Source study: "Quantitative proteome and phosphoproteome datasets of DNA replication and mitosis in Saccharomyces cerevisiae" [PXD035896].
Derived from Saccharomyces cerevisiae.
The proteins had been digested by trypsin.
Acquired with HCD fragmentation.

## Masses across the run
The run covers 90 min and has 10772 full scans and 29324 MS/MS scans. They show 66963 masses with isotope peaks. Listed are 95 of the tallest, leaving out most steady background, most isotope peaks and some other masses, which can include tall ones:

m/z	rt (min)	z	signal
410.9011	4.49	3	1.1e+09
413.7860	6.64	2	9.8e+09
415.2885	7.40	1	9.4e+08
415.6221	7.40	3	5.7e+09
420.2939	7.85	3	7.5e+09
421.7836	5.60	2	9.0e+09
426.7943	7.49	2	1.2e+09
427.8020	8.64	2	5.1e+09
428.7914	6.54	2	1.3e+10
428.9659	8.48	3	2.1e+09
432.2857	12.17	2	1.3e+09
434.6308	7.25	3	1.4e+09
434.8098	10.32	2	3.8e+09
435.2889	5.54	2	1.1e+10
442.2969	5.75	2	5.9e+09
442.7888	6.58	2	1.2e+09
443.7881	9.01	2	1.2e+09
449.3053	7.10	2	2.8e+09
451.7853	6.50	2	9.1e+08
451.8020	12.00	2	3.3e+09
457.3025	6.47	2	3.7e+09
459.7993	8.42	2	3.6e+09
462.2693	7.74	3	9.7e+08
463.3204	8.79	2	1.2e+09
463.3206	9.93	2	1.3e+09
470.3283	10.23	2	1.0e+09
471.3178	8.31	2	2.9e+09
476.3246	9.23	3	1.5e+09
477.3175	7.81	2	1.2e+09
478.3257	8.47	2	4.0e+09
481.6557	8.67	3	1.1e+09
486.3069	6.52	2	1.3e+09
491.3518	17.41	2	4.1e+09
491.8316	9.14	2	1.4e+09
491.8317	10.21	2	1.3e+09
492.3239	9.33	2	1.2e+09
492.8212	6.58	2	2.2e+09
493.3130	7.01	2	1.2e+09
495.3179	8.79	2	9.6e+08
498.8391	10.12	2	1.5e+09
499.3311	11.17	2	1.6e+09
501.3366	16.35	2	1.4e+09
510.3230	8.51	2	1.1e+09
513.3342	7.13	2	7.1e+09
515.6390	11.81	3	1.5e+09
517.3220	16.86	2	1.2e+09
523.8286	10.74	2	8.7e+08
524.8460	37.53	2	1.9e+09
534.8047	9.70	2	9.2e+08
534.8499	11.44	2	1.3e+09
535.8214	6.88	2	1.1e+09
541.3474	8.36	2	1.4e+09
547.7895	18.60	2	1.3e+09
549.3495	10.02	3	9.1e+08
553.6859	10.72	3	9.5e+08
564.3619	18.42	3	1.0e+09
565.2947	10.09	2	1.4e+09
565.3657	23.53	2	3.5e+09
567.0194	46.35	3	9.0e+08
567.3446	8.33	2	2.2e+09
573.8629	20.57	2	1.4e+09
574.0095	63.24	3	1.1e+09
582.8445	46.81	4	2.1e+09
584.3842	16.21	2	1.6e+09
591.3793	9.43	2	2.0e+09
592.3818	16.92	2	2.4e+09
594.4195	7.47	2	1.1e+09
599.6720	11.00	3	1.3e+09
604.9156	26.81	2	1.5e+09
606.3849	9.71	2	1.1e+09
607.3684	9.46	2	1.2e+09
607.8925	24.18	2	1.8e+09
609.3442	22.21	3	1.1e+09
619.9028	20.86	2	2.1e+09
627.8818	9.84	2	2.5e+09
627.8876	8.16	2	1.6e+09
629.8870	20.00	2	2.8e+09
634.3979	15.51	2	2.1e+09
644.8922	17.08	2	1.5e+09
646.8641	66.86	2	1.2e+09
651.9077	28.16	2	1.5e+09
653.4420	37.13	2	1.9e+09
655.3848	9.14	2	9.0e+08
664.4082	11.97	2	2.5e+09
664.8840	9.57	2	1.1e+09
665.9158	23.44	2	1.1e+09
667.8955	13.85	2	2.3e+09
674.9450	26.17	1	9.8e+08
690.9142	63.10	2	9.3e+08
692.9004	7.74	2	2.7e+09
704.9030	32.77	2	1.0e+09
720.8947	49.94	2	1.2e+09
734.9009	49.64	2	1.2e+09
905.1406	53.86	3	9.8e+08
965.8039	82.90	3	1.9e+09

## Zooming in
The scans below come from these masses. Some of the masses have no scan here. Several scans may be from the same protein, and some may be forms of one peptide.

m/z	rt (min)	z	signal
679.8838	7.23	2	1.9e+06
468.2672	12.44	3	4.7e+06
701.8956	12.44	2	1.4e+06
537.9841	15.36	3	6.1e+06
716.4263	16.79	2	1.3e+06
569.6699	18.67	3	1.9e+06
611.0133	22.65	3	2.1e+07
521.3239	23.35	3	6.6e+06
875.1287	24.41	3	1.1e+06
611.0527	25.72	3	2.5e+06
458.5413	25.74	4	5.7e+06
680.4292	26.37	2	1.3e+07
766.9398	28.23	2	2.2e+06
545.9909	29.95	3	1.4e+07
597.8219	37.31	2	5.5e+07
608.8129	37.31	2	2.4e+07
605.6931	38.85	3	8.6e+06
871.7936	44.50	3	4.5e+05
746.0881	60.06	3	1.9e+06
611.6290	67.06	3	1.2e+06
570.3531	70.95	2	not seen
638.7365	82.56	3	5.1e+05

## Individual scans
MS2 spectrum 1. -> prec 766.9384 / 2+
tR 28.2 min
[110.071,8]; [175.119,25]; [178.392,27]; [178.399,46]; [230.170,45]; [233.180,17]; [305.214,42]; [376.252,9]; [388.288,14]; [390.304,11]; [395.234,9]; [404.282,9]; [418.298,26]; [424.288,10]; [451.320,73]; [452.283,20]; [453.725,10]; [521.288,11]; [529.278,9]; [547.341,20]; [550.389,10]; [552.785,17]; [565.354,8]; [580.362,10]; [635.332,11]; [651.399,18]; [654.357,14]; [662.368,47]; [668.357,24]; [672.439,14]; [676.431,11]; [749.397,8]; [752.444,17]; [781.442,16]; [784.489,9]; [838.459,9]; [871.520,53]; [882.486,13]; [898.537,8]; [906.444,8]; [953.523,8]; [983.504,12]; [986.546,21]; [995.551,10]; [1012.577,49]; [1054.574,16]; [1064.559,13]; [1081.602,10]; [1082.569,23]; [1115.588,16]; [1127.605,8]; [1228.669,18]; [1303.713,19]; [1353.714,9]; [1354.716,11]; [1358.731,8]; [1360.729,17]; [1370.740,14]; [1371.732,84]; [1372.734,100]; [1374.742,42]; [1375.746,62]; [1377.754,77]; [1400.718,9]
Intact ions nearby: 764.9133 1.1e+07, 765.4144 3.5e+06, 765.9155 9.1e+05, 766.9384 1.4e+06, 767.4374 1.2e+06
Shortlist:
  [+304.2071]-IEDSFSVK[+304.2071]: probable
Ions assigned: 305.214 (cleaved tag), 390.304 (a1), 418.298 (b1), 451.320 (y1), 547.341 (b2), 550.389 (y2), 662.368 (b3), 749.397 (b4), 784.489 (y4), 871.520 (y5), 983.504 (b6), 986.546 (y6), 1054.574 (a7), 1064.559 (b7-H2O), 1082.569 (b7), 1115.588 (y7)

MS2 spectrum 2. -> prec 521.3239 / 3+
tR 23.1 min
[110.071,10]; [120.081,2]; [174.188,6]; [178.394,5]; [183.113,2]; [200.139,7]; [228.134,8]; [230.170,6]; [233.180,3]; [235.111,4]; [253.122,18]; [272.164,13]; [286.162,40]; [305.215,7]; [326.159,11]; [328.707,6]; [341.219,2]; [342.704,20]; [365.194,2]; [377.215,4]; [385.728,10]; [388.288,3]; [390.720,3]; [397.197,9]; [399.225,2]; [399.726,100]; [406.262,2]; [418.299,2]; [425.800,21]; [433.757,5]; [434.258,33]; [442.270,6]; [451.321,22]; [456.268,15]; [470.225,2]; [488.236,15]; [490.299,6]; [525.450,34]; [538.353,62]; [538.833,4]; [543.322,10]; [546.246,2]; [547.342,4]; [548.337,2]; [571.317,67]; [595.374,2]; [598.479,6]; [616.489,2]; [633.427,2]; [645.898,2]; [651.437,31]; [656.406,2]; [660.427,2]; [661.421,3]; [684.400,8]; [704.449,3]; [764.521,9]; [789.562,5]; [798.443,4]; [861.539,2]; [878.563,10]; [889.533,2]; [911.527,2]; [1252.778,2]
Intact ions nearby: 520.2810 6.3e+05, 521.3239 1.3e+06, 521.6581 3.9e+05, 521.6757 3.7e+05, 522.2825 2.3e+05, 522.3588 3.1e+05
Shortlist:
  [+304.2071]-EHINLLSK[+304.2071]: confident
Ions assigned: 110.071 (Imm-H), 200.139 (int. IN-CO), 228.134 (int. IN), 286.162 (b2++), 305.215 (cleaved tag), 341.219 (int. INL), 342.704 (b3++), 365.194 (int. HIN), 390.720 (b4-H2O++), 399.726 (b4++), 406.262 (a1), 434.258 (b1), 451.321 (y1), 456.268 (b5++), 538.353 (y2), 543.322 (a2), 571.317 (b2), 633.427 (y3-H2O), 651.437 (y3), 656.406 (a3), 684.400 (b3), 764.521 (y4), 798.443 (b4), 861.539 (y5-NH3), 878.563 (y5), 911.527 (b5)

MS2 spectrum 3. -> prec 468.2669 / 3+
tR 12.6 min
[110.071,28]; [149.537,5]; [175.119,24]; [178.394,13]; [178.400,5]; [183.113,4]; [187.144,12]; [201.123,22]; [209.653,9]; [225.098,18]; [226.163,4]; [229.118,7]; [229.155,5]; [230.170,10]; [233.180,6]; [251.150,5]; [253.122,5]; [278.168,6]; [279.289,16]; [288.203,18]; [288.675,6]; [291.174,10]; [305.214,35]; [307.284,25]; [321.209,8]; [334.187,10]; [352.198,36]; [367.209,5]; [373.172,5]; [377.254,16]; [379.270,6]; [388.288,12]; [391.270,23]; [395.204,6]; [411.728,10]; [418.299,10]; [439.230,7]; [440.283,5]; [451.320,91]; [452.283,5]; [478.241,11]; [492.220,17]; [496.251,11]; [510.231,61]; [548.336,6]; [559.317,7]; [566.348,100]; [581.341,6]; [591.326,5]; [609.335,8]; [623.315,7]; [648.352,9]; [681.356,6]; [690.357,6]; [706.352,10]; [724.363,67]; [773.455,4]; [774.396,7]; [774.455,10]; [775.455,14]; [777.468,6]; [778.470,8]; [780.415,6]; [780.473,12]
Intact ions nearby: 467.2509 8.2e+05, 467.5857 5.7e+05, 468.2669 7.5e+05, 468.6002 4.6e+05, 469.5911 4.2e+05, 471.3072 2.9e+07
Shortlist:
  TIHSGLDIDK[+304.2071]: confident
Ions assigned: 110.071 (Imm-H), 187.144 (a2), 201.123 (int. LD-CO), 225.098 (int. HS), 226.163 (y1++), 229.118 (int. LD), 251.150 (int. IH), 305.214 (cleaved tag), 334.187 (b3-H2O), 352.198 (b3), 373.172 (int. SGLD), 395.204 (int. IHSG), 439.230 (b4), 451.320 (y1), 478.241 (b5-H2O), 496.251 (b5), 548.336 (y2-H2O), 566.348 (y2), 581.341 (a6), 591.326 (b6-H2O), 609.335 (b6), 706.352 (b7-H2O), 724.363 (b7)

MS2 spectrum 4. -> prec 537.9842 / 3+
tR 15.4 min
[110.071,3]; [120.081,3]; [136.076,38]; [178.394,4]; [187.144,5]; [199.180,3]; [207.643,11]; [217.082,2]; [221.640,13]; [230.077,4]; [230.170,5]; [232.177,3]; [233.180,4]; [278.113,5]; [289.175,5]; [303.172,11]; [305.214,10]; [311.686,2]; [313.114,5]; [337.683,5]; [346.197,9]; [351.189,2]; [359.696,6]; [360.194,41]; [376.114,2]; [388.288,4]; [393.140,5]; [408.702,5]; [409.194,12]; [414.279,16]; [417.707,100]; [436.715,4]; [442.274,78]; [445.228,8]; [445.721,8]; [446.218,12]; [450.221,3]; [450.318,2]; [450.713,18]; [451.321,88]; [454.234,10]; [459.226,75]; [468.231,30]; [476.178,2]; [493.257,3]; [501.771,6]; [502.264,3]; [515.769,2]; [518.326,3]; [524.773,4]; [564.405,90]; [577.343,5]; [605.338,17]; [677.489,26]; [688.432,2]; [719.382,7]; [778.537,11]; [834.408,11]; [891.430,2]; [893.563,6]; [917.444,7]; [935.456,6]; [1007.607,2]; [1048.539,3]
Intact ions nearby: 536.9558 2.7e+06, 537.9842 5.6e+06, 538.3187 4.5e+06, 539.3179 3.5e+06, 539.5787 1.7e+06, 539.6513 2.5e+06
Shortlist:
  [+304.2071]-HYNDTLLK[+304.2071]: confident
Ions assigned: 110.071 (Imm-H), 136.076 (Imm-Y), 217.082 (int. DT), 221.640 (b1++), 230.077 (int. ND), 278.113 (int. YN), 303.172 (b2++), 305.214 (cleaved tag), 351.189 (b3-H2O++), 360.194 (b3++), 393.140 (int. YND), 408.702 (b4-H2O++), 409.194 (b4-NH3++), 414.279 (a1), 417.707 (b4++), 442.274 (b1), 451.321 (y1), 459.226 (b5-H2O++), 468.231 (b5++), 515.769 (b6-H2O++), 524.773 (b6++), 564.405 (y2), 577.343 (a2), 605.338 (b2), 677.489 (y3), 719.382 (b3), 778.537 (y4), 834.408 (b4), 893.563 (y5), 917.444 (b5-H2O), 935.456 (b5), 1007.607 (y6), 1048.539 (b6)

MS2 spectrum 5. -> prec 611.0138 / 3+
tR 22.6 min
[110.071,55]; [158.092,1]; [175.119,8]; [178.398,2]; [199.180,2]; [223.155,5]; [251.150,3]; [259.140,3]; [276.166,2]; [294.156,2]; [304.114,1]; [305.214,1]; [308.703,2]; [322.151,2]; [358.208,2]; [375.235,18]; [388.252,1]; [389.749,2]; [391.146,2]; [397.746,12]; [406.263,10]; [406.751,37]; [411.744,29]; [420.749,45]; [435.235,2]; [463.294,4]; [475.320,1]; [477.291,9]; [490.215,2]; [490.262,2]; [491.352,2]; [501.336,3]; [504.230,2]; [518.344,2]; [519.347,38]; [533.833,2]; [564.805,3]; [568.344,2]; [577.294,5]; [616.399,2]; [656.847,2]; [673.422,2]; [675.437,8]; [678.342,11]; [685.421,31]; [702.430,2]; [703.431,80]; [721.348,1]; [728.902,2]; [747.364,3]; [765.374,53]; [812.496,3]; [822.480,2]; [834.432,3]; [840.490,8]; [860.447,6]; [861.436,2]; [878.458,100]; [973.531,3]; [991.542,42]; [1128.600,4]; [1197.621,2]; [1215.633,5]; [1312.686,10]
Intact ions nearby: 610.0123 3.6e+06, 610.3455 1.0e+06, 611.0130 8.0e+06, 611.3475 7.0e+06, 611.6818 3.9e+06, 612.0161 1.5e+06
Shortlist:
  [+304.2071]-ITPSHIQFSRGQR: likely
  [+304.2071]-ITSPHIQFSRGQR: unlikely
Ions assigned (best match): 110.071 (Imm-H), 158.092 (y1-NH3), 175.119 (y1), 223.155 (int. HI-CO), 251.150 (int. HI), 305.214 (cleaved tag), 322.151 (int. PSH), 411.744 (b5-H2O++), 420.749 (b5++), 435.235 (int. PSHI), 477.291 (b6++), 491.352 (a2), 501.336 (b2-H2O), 519.347 (b2), 564.805 (y9++), 616.399 (b3), 656.847 (y11++), 675.437 (a4), 685.421 (b4-H2O), 703.431 (b4), 812.496 (a5), 822.480 (b5-H2O), 840.490 (b5), 860.447 (y7-H2O), 861.436 (y7-NH3), 878.458 (y7), 973.531 (y8-H2O), 991.542 (y8), 1128.600 (y9), 1197.621 (y10-H2O), 1215.633 (y10), 1312.686 (y11)

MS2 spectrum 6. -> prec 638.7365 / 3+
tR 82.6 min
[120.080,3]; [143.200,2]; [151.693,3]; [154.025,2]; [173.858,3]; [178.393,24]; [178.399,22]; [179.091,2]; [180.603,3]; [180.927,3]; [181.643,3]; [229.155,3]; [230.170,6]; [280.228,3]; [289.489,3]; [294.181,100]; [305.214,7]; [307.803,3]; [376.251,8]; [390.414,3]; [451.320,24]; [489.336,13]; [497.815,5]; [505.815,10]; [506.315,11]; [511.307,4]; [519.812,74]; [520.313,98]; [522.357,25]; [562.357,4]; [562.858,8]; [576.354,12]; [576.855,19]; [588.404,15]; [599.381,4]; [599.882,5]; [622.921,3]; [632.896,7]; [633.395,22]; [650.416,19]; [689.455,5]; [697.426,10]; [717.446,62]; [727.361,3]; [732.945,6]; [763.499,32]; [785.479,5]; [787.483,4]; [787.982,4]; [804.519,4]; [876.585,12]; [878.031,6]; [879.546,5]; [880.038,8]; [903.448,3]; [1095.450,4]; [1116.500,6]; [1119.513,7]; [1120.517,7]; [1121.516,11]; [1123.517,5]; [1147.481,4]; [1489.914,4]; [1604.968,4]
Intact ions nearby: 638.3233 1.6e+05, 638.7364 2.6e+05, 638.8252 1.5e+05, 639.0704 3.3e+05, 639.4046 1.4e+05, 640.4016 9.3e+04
Shortlist: unknown

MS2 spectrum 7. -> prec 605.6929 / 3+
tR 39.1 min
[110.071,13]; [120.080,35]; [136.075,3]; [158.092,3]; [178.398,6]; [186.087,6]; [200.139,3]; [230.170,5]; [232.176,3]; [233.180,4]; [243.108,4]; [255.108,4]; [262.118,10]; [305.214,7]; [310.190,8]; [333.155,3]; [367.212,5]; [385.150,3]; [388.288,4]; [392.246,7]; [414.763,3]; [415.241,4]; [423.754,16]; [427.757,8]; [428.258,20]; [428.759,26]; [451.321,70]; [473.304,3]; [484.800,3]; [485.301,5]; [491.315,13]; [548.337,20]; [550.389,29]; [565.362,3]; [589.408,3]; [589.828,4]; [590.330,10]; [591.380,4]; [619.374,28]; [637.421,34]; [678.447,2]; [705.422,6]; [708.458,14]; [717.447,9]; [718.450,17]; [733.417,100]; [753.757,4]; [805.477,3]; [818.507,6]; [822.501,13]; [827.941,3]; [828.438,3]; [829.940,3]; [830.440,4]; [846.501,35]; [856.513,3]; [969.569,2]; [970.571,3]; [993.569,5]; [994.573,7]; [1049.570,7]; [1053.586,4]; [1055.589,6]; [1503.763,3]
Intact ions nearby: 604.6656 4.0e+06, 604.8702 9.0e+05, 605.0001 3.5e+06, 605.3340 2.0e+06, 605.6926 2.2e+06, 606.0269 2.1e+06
Shortlist:
  [+304.2071]-SVGANLFNASVK[+304.2071]: confident
Ions assigned: 120.080 (Imm-F), 158.092 (int. AN-CO), 186.087 (int. AN), 243.108 (int. GAN), 262.118 (int. FN), 305.214 (cleaved tag), 333.155 (int. FNA), 392.246 (b1), 451.321 (y1), 473.304 (b2-H2O), 491.315 (b2), 548.337 (b3), 550.389 (y2), 591.380 (a4), 619.374 (b4), 637.421 (y3), 705.422 (a5), 708.458 (y4), 733.417 (b5), 805.477 (y5-NH3), 818.507 (a6), 822.501 (y5), 846.501 (b6), 969.569 (y6), 993.569 (b7)

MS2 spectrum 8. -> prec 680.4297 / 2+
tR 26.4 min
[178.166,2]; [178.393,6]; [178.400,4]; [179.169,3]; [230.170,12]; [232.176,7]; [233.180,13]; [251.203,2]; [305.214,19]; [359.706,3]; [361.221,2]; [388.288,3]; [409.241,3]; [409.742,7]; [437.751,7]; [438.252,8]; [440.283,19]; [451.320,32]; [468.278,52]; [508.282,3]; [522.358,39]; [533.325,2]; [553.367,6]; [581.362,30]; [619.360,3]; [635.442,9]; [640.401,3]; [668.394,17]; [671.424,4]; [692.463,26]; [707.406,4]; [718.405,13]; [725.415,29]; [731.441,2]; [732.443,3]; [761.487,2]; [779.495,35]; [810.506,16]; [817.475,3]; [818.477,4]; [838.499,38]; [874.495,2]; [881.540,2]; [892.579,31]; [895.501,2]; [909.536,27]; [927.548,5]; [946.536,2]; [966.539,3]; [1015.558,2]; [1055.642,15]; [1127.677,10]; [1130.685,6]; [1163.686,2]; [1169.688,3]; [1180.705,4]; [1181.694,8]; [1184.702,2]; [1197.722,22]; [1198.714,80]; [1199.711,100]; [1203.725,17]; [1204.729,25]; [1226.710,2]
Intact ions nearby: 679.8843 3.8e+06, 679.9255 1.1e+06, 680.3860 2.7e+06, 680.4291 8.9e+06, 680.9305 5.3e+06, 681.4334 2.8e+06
Shortlist:
  [+304.2071]-YLSGIAK[+304.2071]: confident
Ions assigned: 305.214 (cleaved tag), 440.283 (a1), 451.320 (y1), 468.278 (b1), 522.358 (y2), 553.367 (a2), 581.362 (b2), 635.442 (y3), 640.401 (a3), 668.394 (b3), 671.424 (precursor-H2O++), 692.463 (y4), 707.406 (b4-H2O), 725.415 (b4), 761.487 (y5-H2O), 779.495 (y5), 810.506 (a5), 838.499 (b5), 881.540 (a6), 892.579 (y6), 909.536 (b6)

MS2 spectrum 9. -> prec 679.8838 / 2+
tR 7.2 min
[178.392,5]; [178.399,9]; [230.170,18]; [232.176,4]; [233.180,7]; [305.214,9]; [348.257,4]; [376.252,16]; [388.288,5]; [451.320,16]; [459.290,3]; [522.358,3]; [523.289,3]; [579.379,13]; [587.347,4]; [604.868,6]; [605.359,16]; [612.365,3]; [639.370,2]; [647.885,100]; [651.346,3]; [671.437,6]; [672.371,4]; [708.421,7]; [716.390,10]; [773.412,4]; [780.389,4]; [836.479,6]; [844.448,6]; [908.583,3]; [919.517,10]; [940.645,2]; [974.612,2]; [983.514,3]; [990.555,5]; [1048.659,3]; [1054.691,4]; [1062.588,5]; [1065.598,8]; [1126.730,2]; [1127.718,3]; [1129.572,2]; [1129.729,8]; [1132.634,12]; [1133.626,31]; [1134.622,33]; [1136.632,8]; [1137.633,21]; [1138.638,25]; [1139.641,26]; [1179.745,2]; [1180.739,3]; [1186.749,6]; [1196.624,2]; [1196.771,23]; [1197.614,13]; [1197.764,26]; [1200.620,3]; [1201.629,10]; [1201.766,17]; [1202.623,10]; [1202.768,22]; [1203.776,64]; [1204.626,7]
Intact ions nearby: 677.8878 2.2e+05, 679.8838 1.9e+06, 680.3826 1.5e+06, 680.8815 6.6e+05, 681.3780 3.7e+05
Shortlist:
  [+304.2071]-AM[+15.9949]QEGAK[+304.2071]: probable
Ions assigned: 305.214 (cleaved tag), 348.257 (a1), 376.252 (b1), 451.320 (y1), 459.290 (b2-CH4SO), 522.358 (y2), 523.289 (b2), 579.379 (y3), 587.347 (b3-CH4SO), 647.885 (precursor-CH4SO++), 651.346 (b3), 708.421 (y4), 716.390 (b4-CH4SO), 773.412 (b5-CH4SO), 780.389 (b4), 836.479 (y5), 844.448 (b6-CH4SO), 919.517 (y6-CH4SO), 983.514 (y6)

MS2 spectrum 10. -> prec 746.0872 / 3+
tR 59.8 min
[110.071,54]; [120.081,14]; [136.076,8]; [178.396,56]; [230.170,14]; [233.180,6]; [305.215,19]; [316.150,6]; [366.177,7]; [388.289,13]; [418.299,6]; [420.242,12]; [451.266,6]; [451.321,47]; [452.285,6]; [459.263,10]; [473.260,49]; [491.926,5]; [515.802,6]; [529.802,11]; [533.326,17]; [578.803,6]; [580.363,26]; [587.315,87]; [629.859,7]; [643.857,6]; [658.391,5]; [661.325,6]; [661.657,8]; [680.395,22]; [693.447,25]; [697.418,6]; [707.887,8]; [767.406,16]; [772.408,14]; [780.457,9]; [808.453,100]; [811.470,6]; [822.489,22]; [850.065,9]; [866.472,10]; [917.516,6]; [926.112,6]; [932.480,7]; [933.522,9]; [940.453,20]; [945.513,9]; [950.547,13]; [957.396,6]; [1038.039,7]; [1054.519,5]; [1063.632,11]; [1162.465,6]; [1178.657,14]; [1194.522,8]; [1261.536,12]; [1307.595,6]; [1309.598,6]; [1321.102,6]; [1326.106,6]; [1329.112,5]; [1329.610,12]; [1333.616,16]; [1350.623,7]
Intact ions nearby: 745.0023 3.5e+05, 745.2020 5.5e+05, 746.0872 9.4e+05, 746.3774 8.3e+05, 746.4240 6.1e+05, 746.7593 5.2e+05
Shortlist:
  [+304.2071]-DLFQHIDIQELEK[+304.2071]: confident
Ions assigned: 110.071 (Imm-H), 120.081 (Imm-F), 305.215 (cleaved tag), 366.177 (int. HID), 420.242 (b1), 451.321 (y1), 473.260 (b5++), 529.802 (b6++), 533.326 (b2), 578.803 (b7-NH3++), 580.363 (y2), 587.315 (b7++), 643.857 (b8++), 680.395 (b3), 693.447 (y3), 707.887 (b9++), 772.408 (b10++), 780.457 (a4), 808.453 (b4), 822.489 (y4), 917.516 (a5), 933.522 (y5-NH3), 945.513 (b5), 950.547 (y5), 1063.632 (y6), 1178.657 (y7)

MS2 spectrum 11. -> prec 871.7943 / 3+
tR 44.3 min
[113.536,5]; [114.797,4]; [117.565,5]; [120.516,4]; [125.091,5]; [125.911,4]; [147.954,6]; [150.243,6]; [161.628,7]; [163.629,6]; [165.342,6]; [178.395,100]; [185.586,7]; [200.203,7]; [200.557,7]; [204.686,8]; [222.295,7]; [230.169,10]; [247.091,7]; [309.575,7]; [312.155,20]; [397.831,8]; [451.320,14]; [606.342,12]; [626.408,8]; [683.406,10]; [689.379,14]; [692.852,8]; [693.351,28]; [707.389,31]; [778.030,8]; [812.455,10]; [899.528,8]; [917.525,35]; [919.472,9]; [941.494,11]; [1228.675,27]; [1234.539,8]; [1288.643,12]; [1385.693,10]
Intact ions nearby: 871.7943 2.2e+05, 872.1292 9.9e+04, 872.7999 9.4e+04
Shortlist:
  [+304.2071]-ETATPLPVDPPSYEETMK[+304.2071]: confident
Ions assigned: 312.155 (int. PVD), 451.320 (y1), 606.342 (b3), 683.406 (y3), 689.379 (b4-H2O), 693.351 (y9++), 707.389 (b4), 812.455 (y4), 917.525 (b6), 941.494 (y5), 1228.675 (b9), 1288.643 (y8), 1385.693 (y9)

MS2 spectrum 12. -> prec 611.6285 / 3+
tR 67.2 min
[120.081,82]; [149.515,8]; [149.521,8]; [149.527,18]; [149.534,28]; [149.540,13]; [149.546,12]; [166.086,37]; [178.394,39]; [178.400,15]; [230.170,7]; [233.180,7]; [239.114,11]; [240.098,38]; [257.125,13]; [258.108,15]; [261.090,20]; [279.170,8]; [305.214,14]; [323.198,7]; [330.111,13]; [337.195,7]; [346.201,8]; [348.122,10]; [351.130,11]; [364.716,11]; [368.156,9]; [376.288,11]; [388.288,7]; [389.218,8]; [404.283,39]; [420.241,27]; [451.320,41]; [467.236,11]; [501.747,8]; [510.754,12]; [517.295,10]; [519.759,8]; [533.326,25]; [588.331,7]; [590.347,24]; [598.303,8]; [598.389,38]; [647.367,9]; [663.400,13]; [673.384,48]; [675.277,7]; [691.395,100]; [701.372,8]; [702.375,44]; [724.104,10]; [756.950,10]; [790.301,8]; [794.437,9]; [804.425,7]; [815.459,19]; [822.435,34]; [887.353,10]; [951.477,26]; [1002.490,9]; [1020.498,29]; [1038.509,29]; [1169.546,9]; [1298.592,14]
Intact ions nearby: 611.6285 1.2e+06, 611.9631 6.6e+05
Shortlist:
  [+304.2071]-VEGTMESMEQQLF: confident
Ions assigned: 120.081 (Imm-F), 166.086 (y1), 240.098 (int. EQ-H2O), 257.125 (int. QQ), 258.108 (int. EQ), 261.090 (int. ME), 279.170 (y2), 305.214 (cleaved tag), 330.111 (int. MES-H2O), 348.122 (int. MES), 376.288 (a1), 389.218 (y3-H2O), 404.283 (b1), 533.326 (b2), 590.347 (b3), 663.400 (a4), 673.384 (b4-H2O), 691.395 (b4), 794.437 (a5), 804.425 (b5-H2O), 822.435 (b5), 951.477 (b6), 1020.498 (b7-H2O), 1038.509 (b7), 1169.546 (b8), 1298.592 (b9)

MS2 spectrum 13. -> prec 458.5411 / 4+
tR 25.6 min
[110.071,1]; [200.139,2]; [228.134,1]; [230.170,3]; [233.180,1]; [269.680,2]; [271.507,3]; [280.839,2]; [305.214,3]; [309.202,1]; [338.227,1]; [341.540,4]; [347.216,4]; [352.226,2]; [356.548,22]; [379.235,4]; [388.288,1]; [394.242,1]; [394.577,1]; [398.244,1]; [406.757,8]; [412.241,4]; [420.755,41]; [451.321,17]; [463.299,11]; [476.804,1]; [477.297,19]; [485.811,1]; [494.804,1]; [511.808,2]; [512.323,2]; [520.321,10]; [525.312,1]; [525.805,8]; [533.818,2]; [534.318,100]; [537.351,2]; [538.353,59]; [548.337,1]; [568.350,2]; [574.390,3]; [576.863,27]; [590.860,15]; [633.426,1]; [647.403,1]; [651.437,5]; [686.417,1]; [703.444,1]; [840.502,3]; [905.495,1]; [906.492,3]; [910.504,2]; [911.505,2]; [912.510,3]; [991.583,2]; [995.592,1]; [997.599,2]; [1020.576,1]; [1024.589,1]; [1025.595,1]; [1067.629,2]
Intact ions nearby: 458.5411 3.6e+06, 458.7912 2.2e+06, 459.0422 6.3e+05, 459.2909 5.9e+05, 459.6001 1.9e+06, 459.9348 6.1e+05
Against scan 2, the neutral mass is about 269.19 Da heavier. The peaks in common include that scan's y1, y2 and y3. Moved by the same mass, divided by the ion's charge: that scan's b1 to 703.444 (b3 here), b2 to 840.502 (b4 here), b2++ to 420.755 (b4++ here), b3++ to 477.297 (b5++ here), b4 to 1067.629 (b6 here).
Shortlist:
  [+304.2071]-LREHINLLSK[+304.2071]: confident
Ions assigned: 110.071 (Imm-H), 200.139 (int. IN-CO), 228.134 (int. IN), 269.680 (y2++), 280.839 (b4+++), 305.214 (cleaved tag), 352.226 (b3++), 356.548 (b6+++), 394.242 (b7+++), 394.577 (b7+++ 13C), 412.241 (b4-NH3++), 420.755 (b4++), 451.321 (y1), 477.297 (b5++), 525.312 (b6-H2O++), 525.805 (b6-NH3++), 534.318 (b6++), 538.353 (y2), 590.860 (b7++), 633.426 (y3-H2O), 647.403 (b8++), 651.437 (y3), 686.417 (b3-NH3), 703.444 (b3), 840.502 (b4), 1067.629 (b6)

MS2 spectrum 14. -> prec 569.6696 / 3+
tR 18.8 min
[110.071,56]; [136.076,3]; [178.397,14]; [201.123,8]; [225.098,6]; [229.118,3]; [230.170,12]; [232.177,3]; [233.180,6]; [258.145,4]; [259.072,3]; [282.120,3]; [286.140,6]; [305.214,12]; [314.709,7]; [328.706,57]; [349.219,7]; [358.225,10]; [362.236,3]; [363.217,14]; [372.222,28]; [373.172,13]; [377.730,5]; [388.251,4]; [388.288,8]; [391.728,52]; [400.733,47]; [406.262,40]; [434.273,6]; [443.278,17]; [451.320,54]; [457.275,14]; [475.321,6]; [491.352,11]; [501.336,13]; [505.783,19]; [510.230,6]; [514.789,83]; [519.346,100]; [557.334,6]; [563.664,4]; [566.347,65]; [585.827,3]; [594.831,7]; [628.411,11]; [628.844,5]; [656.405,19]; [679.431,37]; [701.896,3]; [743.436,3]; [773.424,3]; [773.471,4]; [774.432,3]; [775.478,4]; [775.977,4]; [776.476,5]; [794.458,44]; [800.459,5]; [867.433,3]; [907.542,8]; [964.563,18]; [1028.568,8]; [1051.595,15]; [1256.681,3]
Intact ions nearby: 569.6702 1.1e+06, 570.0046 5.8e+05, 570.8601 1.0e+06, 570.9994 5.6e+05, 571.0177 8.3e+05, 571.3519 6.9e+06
Relative to scan 3, the neutral mass is about 304.21 Da heavier. Recurring here: scan 3's y1 and y2. Moved by the same mass: scan 3's b3 to 656.405, b4 to 743.436, b5 to 800.459, b7 to 1028.568.
Shortlist:
  [+304.2071]-TIHSGLDIDK[+304.2071]: confident
Ions assigned: 110.071 (Imm-H), 201.123 (int. LD-CO), 225.098 (int. HS), 229.118 (int. LD), 258.145 (int. SGL), 282.120 (int. HSG), 286.140 (int. GLD), 305.214 (cleaved tag), 328.706 (b3++), 363.217 (b4-H2O++), 372.222 (b4++), 373.172 (int. SGLD), 391.728 (b5-H2O++), 400.733 (b5++), 406.262 (b1), 451.320 (y1), 457.275 (b6++), 491.352 (a2), 501.336 (b2-H2O), 505.783 (b7-H2O++), 514.789 (b7++), 519.346 (b2), 563.664 (precursor-H2O+++), 566.347 (y2), 585.827 (y8-H2O++), 594.831 (y8++), 628.411 (a3), 628.844 (b9++), 656.405 (b3), 679.431 (y3), 743.436 (b4), 794.458 (y4), 800.459 (b5), 907.542 (y5), 964.563 (y6), 1028.568 (b7), 1051.595 (y7), 1256.681 (b9)

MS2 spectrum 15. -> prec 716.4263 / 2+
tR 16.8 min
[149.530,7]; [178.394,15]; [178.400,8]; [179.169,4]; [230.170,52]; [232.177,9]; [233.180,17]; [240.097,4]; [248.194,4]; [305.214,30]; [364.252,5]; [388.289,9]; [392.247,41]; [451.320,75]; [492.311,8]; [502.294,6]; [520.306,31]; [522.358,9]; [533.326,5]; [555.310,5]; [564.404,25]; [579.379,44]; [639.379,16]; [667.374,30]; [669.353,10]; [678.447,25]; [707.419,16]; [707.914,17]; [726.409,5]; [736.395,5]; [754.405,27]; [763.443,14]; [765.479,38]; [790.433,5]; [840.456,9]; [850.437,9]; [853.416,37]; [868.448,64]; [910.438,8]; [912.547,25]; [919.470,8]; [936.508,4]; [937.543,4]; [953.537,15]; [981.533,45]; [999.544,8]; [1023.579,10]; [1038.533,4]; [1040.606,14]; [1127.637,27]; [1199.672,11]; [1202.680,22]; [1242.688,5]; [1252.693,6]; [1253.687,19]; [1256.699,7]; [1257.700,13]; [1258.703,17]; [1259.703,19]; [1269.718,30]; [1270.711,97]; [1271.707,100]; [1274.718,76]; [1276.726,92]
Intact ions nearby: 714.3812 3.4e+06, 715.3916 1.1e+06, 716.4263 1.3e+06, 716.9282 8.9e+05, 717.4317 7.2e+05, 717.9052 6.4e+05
Shortlist:
  [+304.2071]-SQFSNLK[+304.2071]: confident
Ions assigned: 305.214 (cleaved tag), 364.252 (a1), 392.247 (b1), 451.320 (y1), 492.311 (a2), 502.294 (b2-H2O), 520.306 (b2), 564.404 (y2), 639.379 (a3), 667.374 (b3), 678.447 (y3), 707.419 (precursor-H2O++), 707.914 (precursor-NH3++), 726.409 (a4), 736.395 (b4-H2O), 754.405 (b4), 765.479 (y4), 840.456 (a5), 850.437 (b5-H2O), 868.448 (b5), 912.547 (y5), 953.537 (a6), 981.533 (b6), 1023.579 (y6-NH3), 1040.606 (y6)

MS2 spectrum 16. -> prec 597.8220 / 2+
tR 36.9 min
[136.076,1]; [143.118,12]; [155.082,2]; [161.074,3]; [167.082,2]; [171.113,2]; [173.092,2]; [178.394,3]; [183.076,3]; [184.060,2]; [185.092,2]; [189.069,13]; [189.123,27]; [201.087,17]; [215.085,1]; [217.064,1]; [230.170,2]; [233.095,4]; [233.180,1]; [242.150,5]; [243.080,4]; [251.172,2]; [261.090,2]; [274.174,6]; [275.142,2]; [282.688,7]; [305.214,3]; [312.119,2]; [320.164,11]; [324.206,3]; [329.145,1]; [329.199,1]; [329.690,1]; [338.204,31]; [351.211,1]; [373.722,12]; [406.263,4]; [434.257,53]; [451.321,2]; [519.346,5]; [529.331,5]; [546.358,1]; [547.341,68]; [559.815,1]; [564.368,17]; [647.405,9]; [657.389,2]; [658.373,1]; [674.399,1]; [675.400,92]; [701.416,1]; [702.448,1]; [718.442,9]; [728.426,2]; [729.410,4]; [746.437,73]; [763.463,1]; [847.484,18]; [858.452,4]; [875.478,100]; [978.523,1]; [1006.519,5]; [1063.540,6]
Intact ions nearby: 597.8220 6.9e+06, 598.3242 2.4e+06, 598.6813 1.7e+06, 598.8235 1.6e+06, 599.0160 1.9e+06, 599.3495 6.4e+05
Shortlist:
  [+304.2071]-ELQAEMGL: confident
Ions assigned: 161.074 (int. MG-CO), 171.113 (y2-H2O), 173.092 (int. AE-CO), 183.076 (int. AE-H2O), 189.069 (int. MG), 189.123 (y2), 201.087 (int. AE), 233.095 (int. EM-CO), 242.150 (int. LQ), 243.080 (int. EM-H2O), 261.090 (int. EM), 305.214 (cleaved tag), 320.164 (y3), 329.145 (int. QAE), 406.263 (a1), 434.257 (b1), 519.346 (a2), 529.331 (b2-H2O), 547.341 (b2), 647.405 (a3), 657.389 (b3-H2O), 658.373 (b3-NH3), 675.400 (b3), 718.442 (a4), 728.426 (b4-H2O), 729.410 (b4-NH3), 746.437 (b4), 847.484 (a5), 858.452 (b5-NH3), 875.478 (b5), 978.523 (a6), 1006.519 (b6), 1063.540 (b7)

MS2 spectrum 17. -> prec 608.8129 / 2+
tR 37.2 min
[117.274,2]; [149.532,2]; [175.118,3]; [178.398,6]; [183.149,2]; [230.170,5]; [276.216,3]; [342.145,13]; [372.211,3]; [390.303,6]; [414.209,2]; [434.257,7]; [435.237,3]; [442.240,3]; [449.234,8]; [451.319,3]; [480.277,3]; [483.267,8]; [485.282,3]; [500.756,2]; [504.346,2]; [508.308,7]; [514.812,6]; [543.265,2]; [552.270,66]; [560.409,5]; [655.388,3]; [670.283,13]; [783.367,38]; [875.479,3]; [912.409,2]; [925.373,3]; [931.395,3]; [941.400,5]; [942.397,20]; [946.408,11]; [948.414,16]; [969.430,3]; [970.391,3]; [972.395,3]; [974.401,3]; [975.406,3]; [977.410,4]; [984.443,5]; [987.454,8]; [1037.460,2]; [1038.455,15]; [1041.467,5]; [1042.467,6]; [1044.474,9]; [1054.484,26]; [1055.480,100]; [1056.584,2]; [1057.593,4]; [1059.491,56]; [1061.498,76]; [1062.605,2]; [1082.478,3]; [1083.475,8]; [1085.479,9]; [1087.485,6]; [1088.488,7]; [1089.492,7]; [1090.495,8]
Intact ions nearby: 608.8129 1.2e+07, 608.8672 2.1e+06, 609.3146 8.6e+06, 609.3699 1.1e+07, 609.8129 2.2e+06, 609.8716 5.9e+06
Shortlist: no peptide assigned

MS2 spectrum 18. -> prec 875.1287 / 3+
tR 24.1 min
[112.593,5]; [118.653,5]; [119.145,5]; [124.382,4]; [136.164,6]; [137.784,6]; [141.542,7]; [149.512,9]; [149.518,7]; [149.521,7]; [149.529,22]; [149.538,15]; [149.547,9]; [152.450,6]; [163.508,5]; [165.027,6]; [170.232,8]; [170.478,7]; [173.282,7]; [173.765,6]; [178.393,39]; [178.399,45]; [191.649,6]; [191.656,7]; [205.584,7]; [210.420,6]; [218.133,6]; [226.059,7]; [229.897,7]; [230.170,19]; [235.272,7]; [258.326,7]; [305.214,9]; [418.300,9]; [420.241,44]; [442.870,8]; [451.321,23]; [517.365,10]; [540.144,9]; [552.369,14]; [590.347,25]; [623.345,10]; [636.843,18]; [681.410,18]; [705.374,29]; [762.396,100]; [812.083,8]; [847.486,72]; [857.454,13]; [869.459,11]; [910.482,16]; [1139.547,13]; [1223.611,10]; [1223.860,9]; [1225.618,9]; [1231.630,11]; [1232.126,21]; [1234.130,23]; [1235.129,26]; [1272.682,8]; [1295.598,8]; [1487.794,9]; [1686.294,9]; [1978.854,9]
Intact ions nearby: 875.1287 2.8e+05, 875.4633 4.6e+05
Shortlist:
  [+304.2071]-LVPRDEEEIVNDNDETK[+304.2071]: probable
Ions assigned: 305.214 (cleaved tag), 418.300 (b1), 451.321 (y1), 517.365 (b2), 552.369 (y2), 636.843 (b8++), 681.410 (y3), 857.454 (b12++), 869.459 (precursor-NH3+++), 910.482 (y5), 1139.547 (y7), 1272.682 (b8)

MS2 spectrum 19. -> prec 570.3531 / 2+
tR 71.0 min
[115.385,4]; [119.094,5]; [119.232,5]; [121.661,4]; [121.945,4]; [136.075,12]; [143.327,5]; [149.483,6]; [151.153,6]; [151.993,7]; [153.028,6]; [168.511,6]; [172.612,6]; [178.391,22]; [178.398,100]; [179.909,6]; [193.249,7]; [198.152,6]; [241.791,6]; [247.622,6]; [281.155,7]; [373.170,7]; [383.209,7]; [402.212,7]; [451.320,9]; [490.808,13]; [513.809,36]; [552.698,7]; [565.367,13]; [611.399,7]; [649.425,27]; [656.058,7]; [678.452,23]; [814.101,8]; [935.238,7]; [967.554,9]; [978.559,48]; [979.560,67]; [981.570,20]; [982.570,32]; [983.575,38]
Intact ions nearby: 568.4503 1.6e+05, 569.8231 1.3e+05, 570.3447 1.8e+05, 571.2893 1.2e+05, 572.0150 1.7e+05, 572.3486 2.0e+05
Shortlist: unknown

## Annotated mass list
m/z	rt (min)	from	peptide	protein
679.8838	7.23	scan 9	[+304.2071]-AM[+15.9949]QEGAK[+304.2071]	SNF7
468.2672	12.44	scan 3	TIHSGLDIDK[+304.2071]	SNF7
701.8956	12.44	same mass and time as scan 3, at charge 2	TIHSGLDIDK[+304.2071]	SNF7
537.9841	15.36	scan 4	[+304.2071]-HYNDTLLK[+304.2071]	PHO12 (or a close relative)
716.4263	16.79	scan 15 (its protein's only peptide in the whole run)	[+304.2071]-SQFSNLK[+304.2071]	RPA12 (rests on one peptide)
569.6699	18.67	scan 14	[+304.2071]-TIHSGLDIDK[+304.2071]	SNF7
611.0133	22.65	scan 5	[+304.2071]-ITPSHIQFSRGQR (uncertain)	-
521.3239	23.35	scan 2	[+304.2071]-EHINLLSK[+304.2071]	SNF7
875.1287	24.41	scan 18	[+304.2071]-LVPRDEEEIVNDNDETK[+304.2071]	SPT6
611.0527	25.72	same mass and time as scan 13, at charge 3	[+304.2071]-LREHINLLSK[+304.2071]	SNF7
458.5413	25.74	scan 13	[+304.2071]-LREHINLLSK[+304.2071]	SNF7
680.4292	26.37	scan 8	[+304.2071]-YLSGIAK[+304.2071]	PHO12 (or a close relative)
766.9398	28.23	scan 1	[+304.2071]-IEDSFSVK[+304.2071]	SERPINC1 of Bos taurus, a contaminant
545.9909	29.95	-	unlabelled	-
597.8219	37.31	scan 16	[+304.2071]-ELQAEMGL	SNF7
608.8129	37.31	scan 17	unlabelled	-
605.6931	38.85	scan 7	[+304.2071]-SVGANLFNASVK[+304.2071]	PHO12 (or a close relative)
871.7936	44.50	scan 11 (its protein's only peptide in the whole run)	[+304.2071]-ETATPLPVDPPSYEETMK[+304.2071]	YDR461C-A (rests on one peptide)
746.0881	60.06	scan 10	[+304.2071]-DLFQHIDIQELEK[+304.2071]	SPT6
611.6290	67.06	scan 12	[+304.2071]-VEGTMESMEQQLF	SNF7
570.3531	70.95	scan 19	unlabelled	-
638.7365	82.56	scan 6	unlabelled	-

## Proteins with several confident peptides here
- Scans 2, 3, 9, 12, 13, 14 and 16: 6 peptides of Vacuolar-sorting protein SNF7 (SNF7, P39929). These scans cover residues 26-35, 80-92, 106-112, 116-125 and 233-240 of its 240 residues.
- Scans 4, 7 and 8: 3 peptides of Acid phosphatase PHO12 (PHO12, P38693). These scans cover residues 234-240, 308-319 and 459-466 of its 467 residues. Each could also come from a close relative.
- Scans 10 and 18: 2 peptides of Transcription elongation factor SPT6 (SPT6, P23615). These scans cover residues 9-25 and 1300-1312 of its 1451 residues.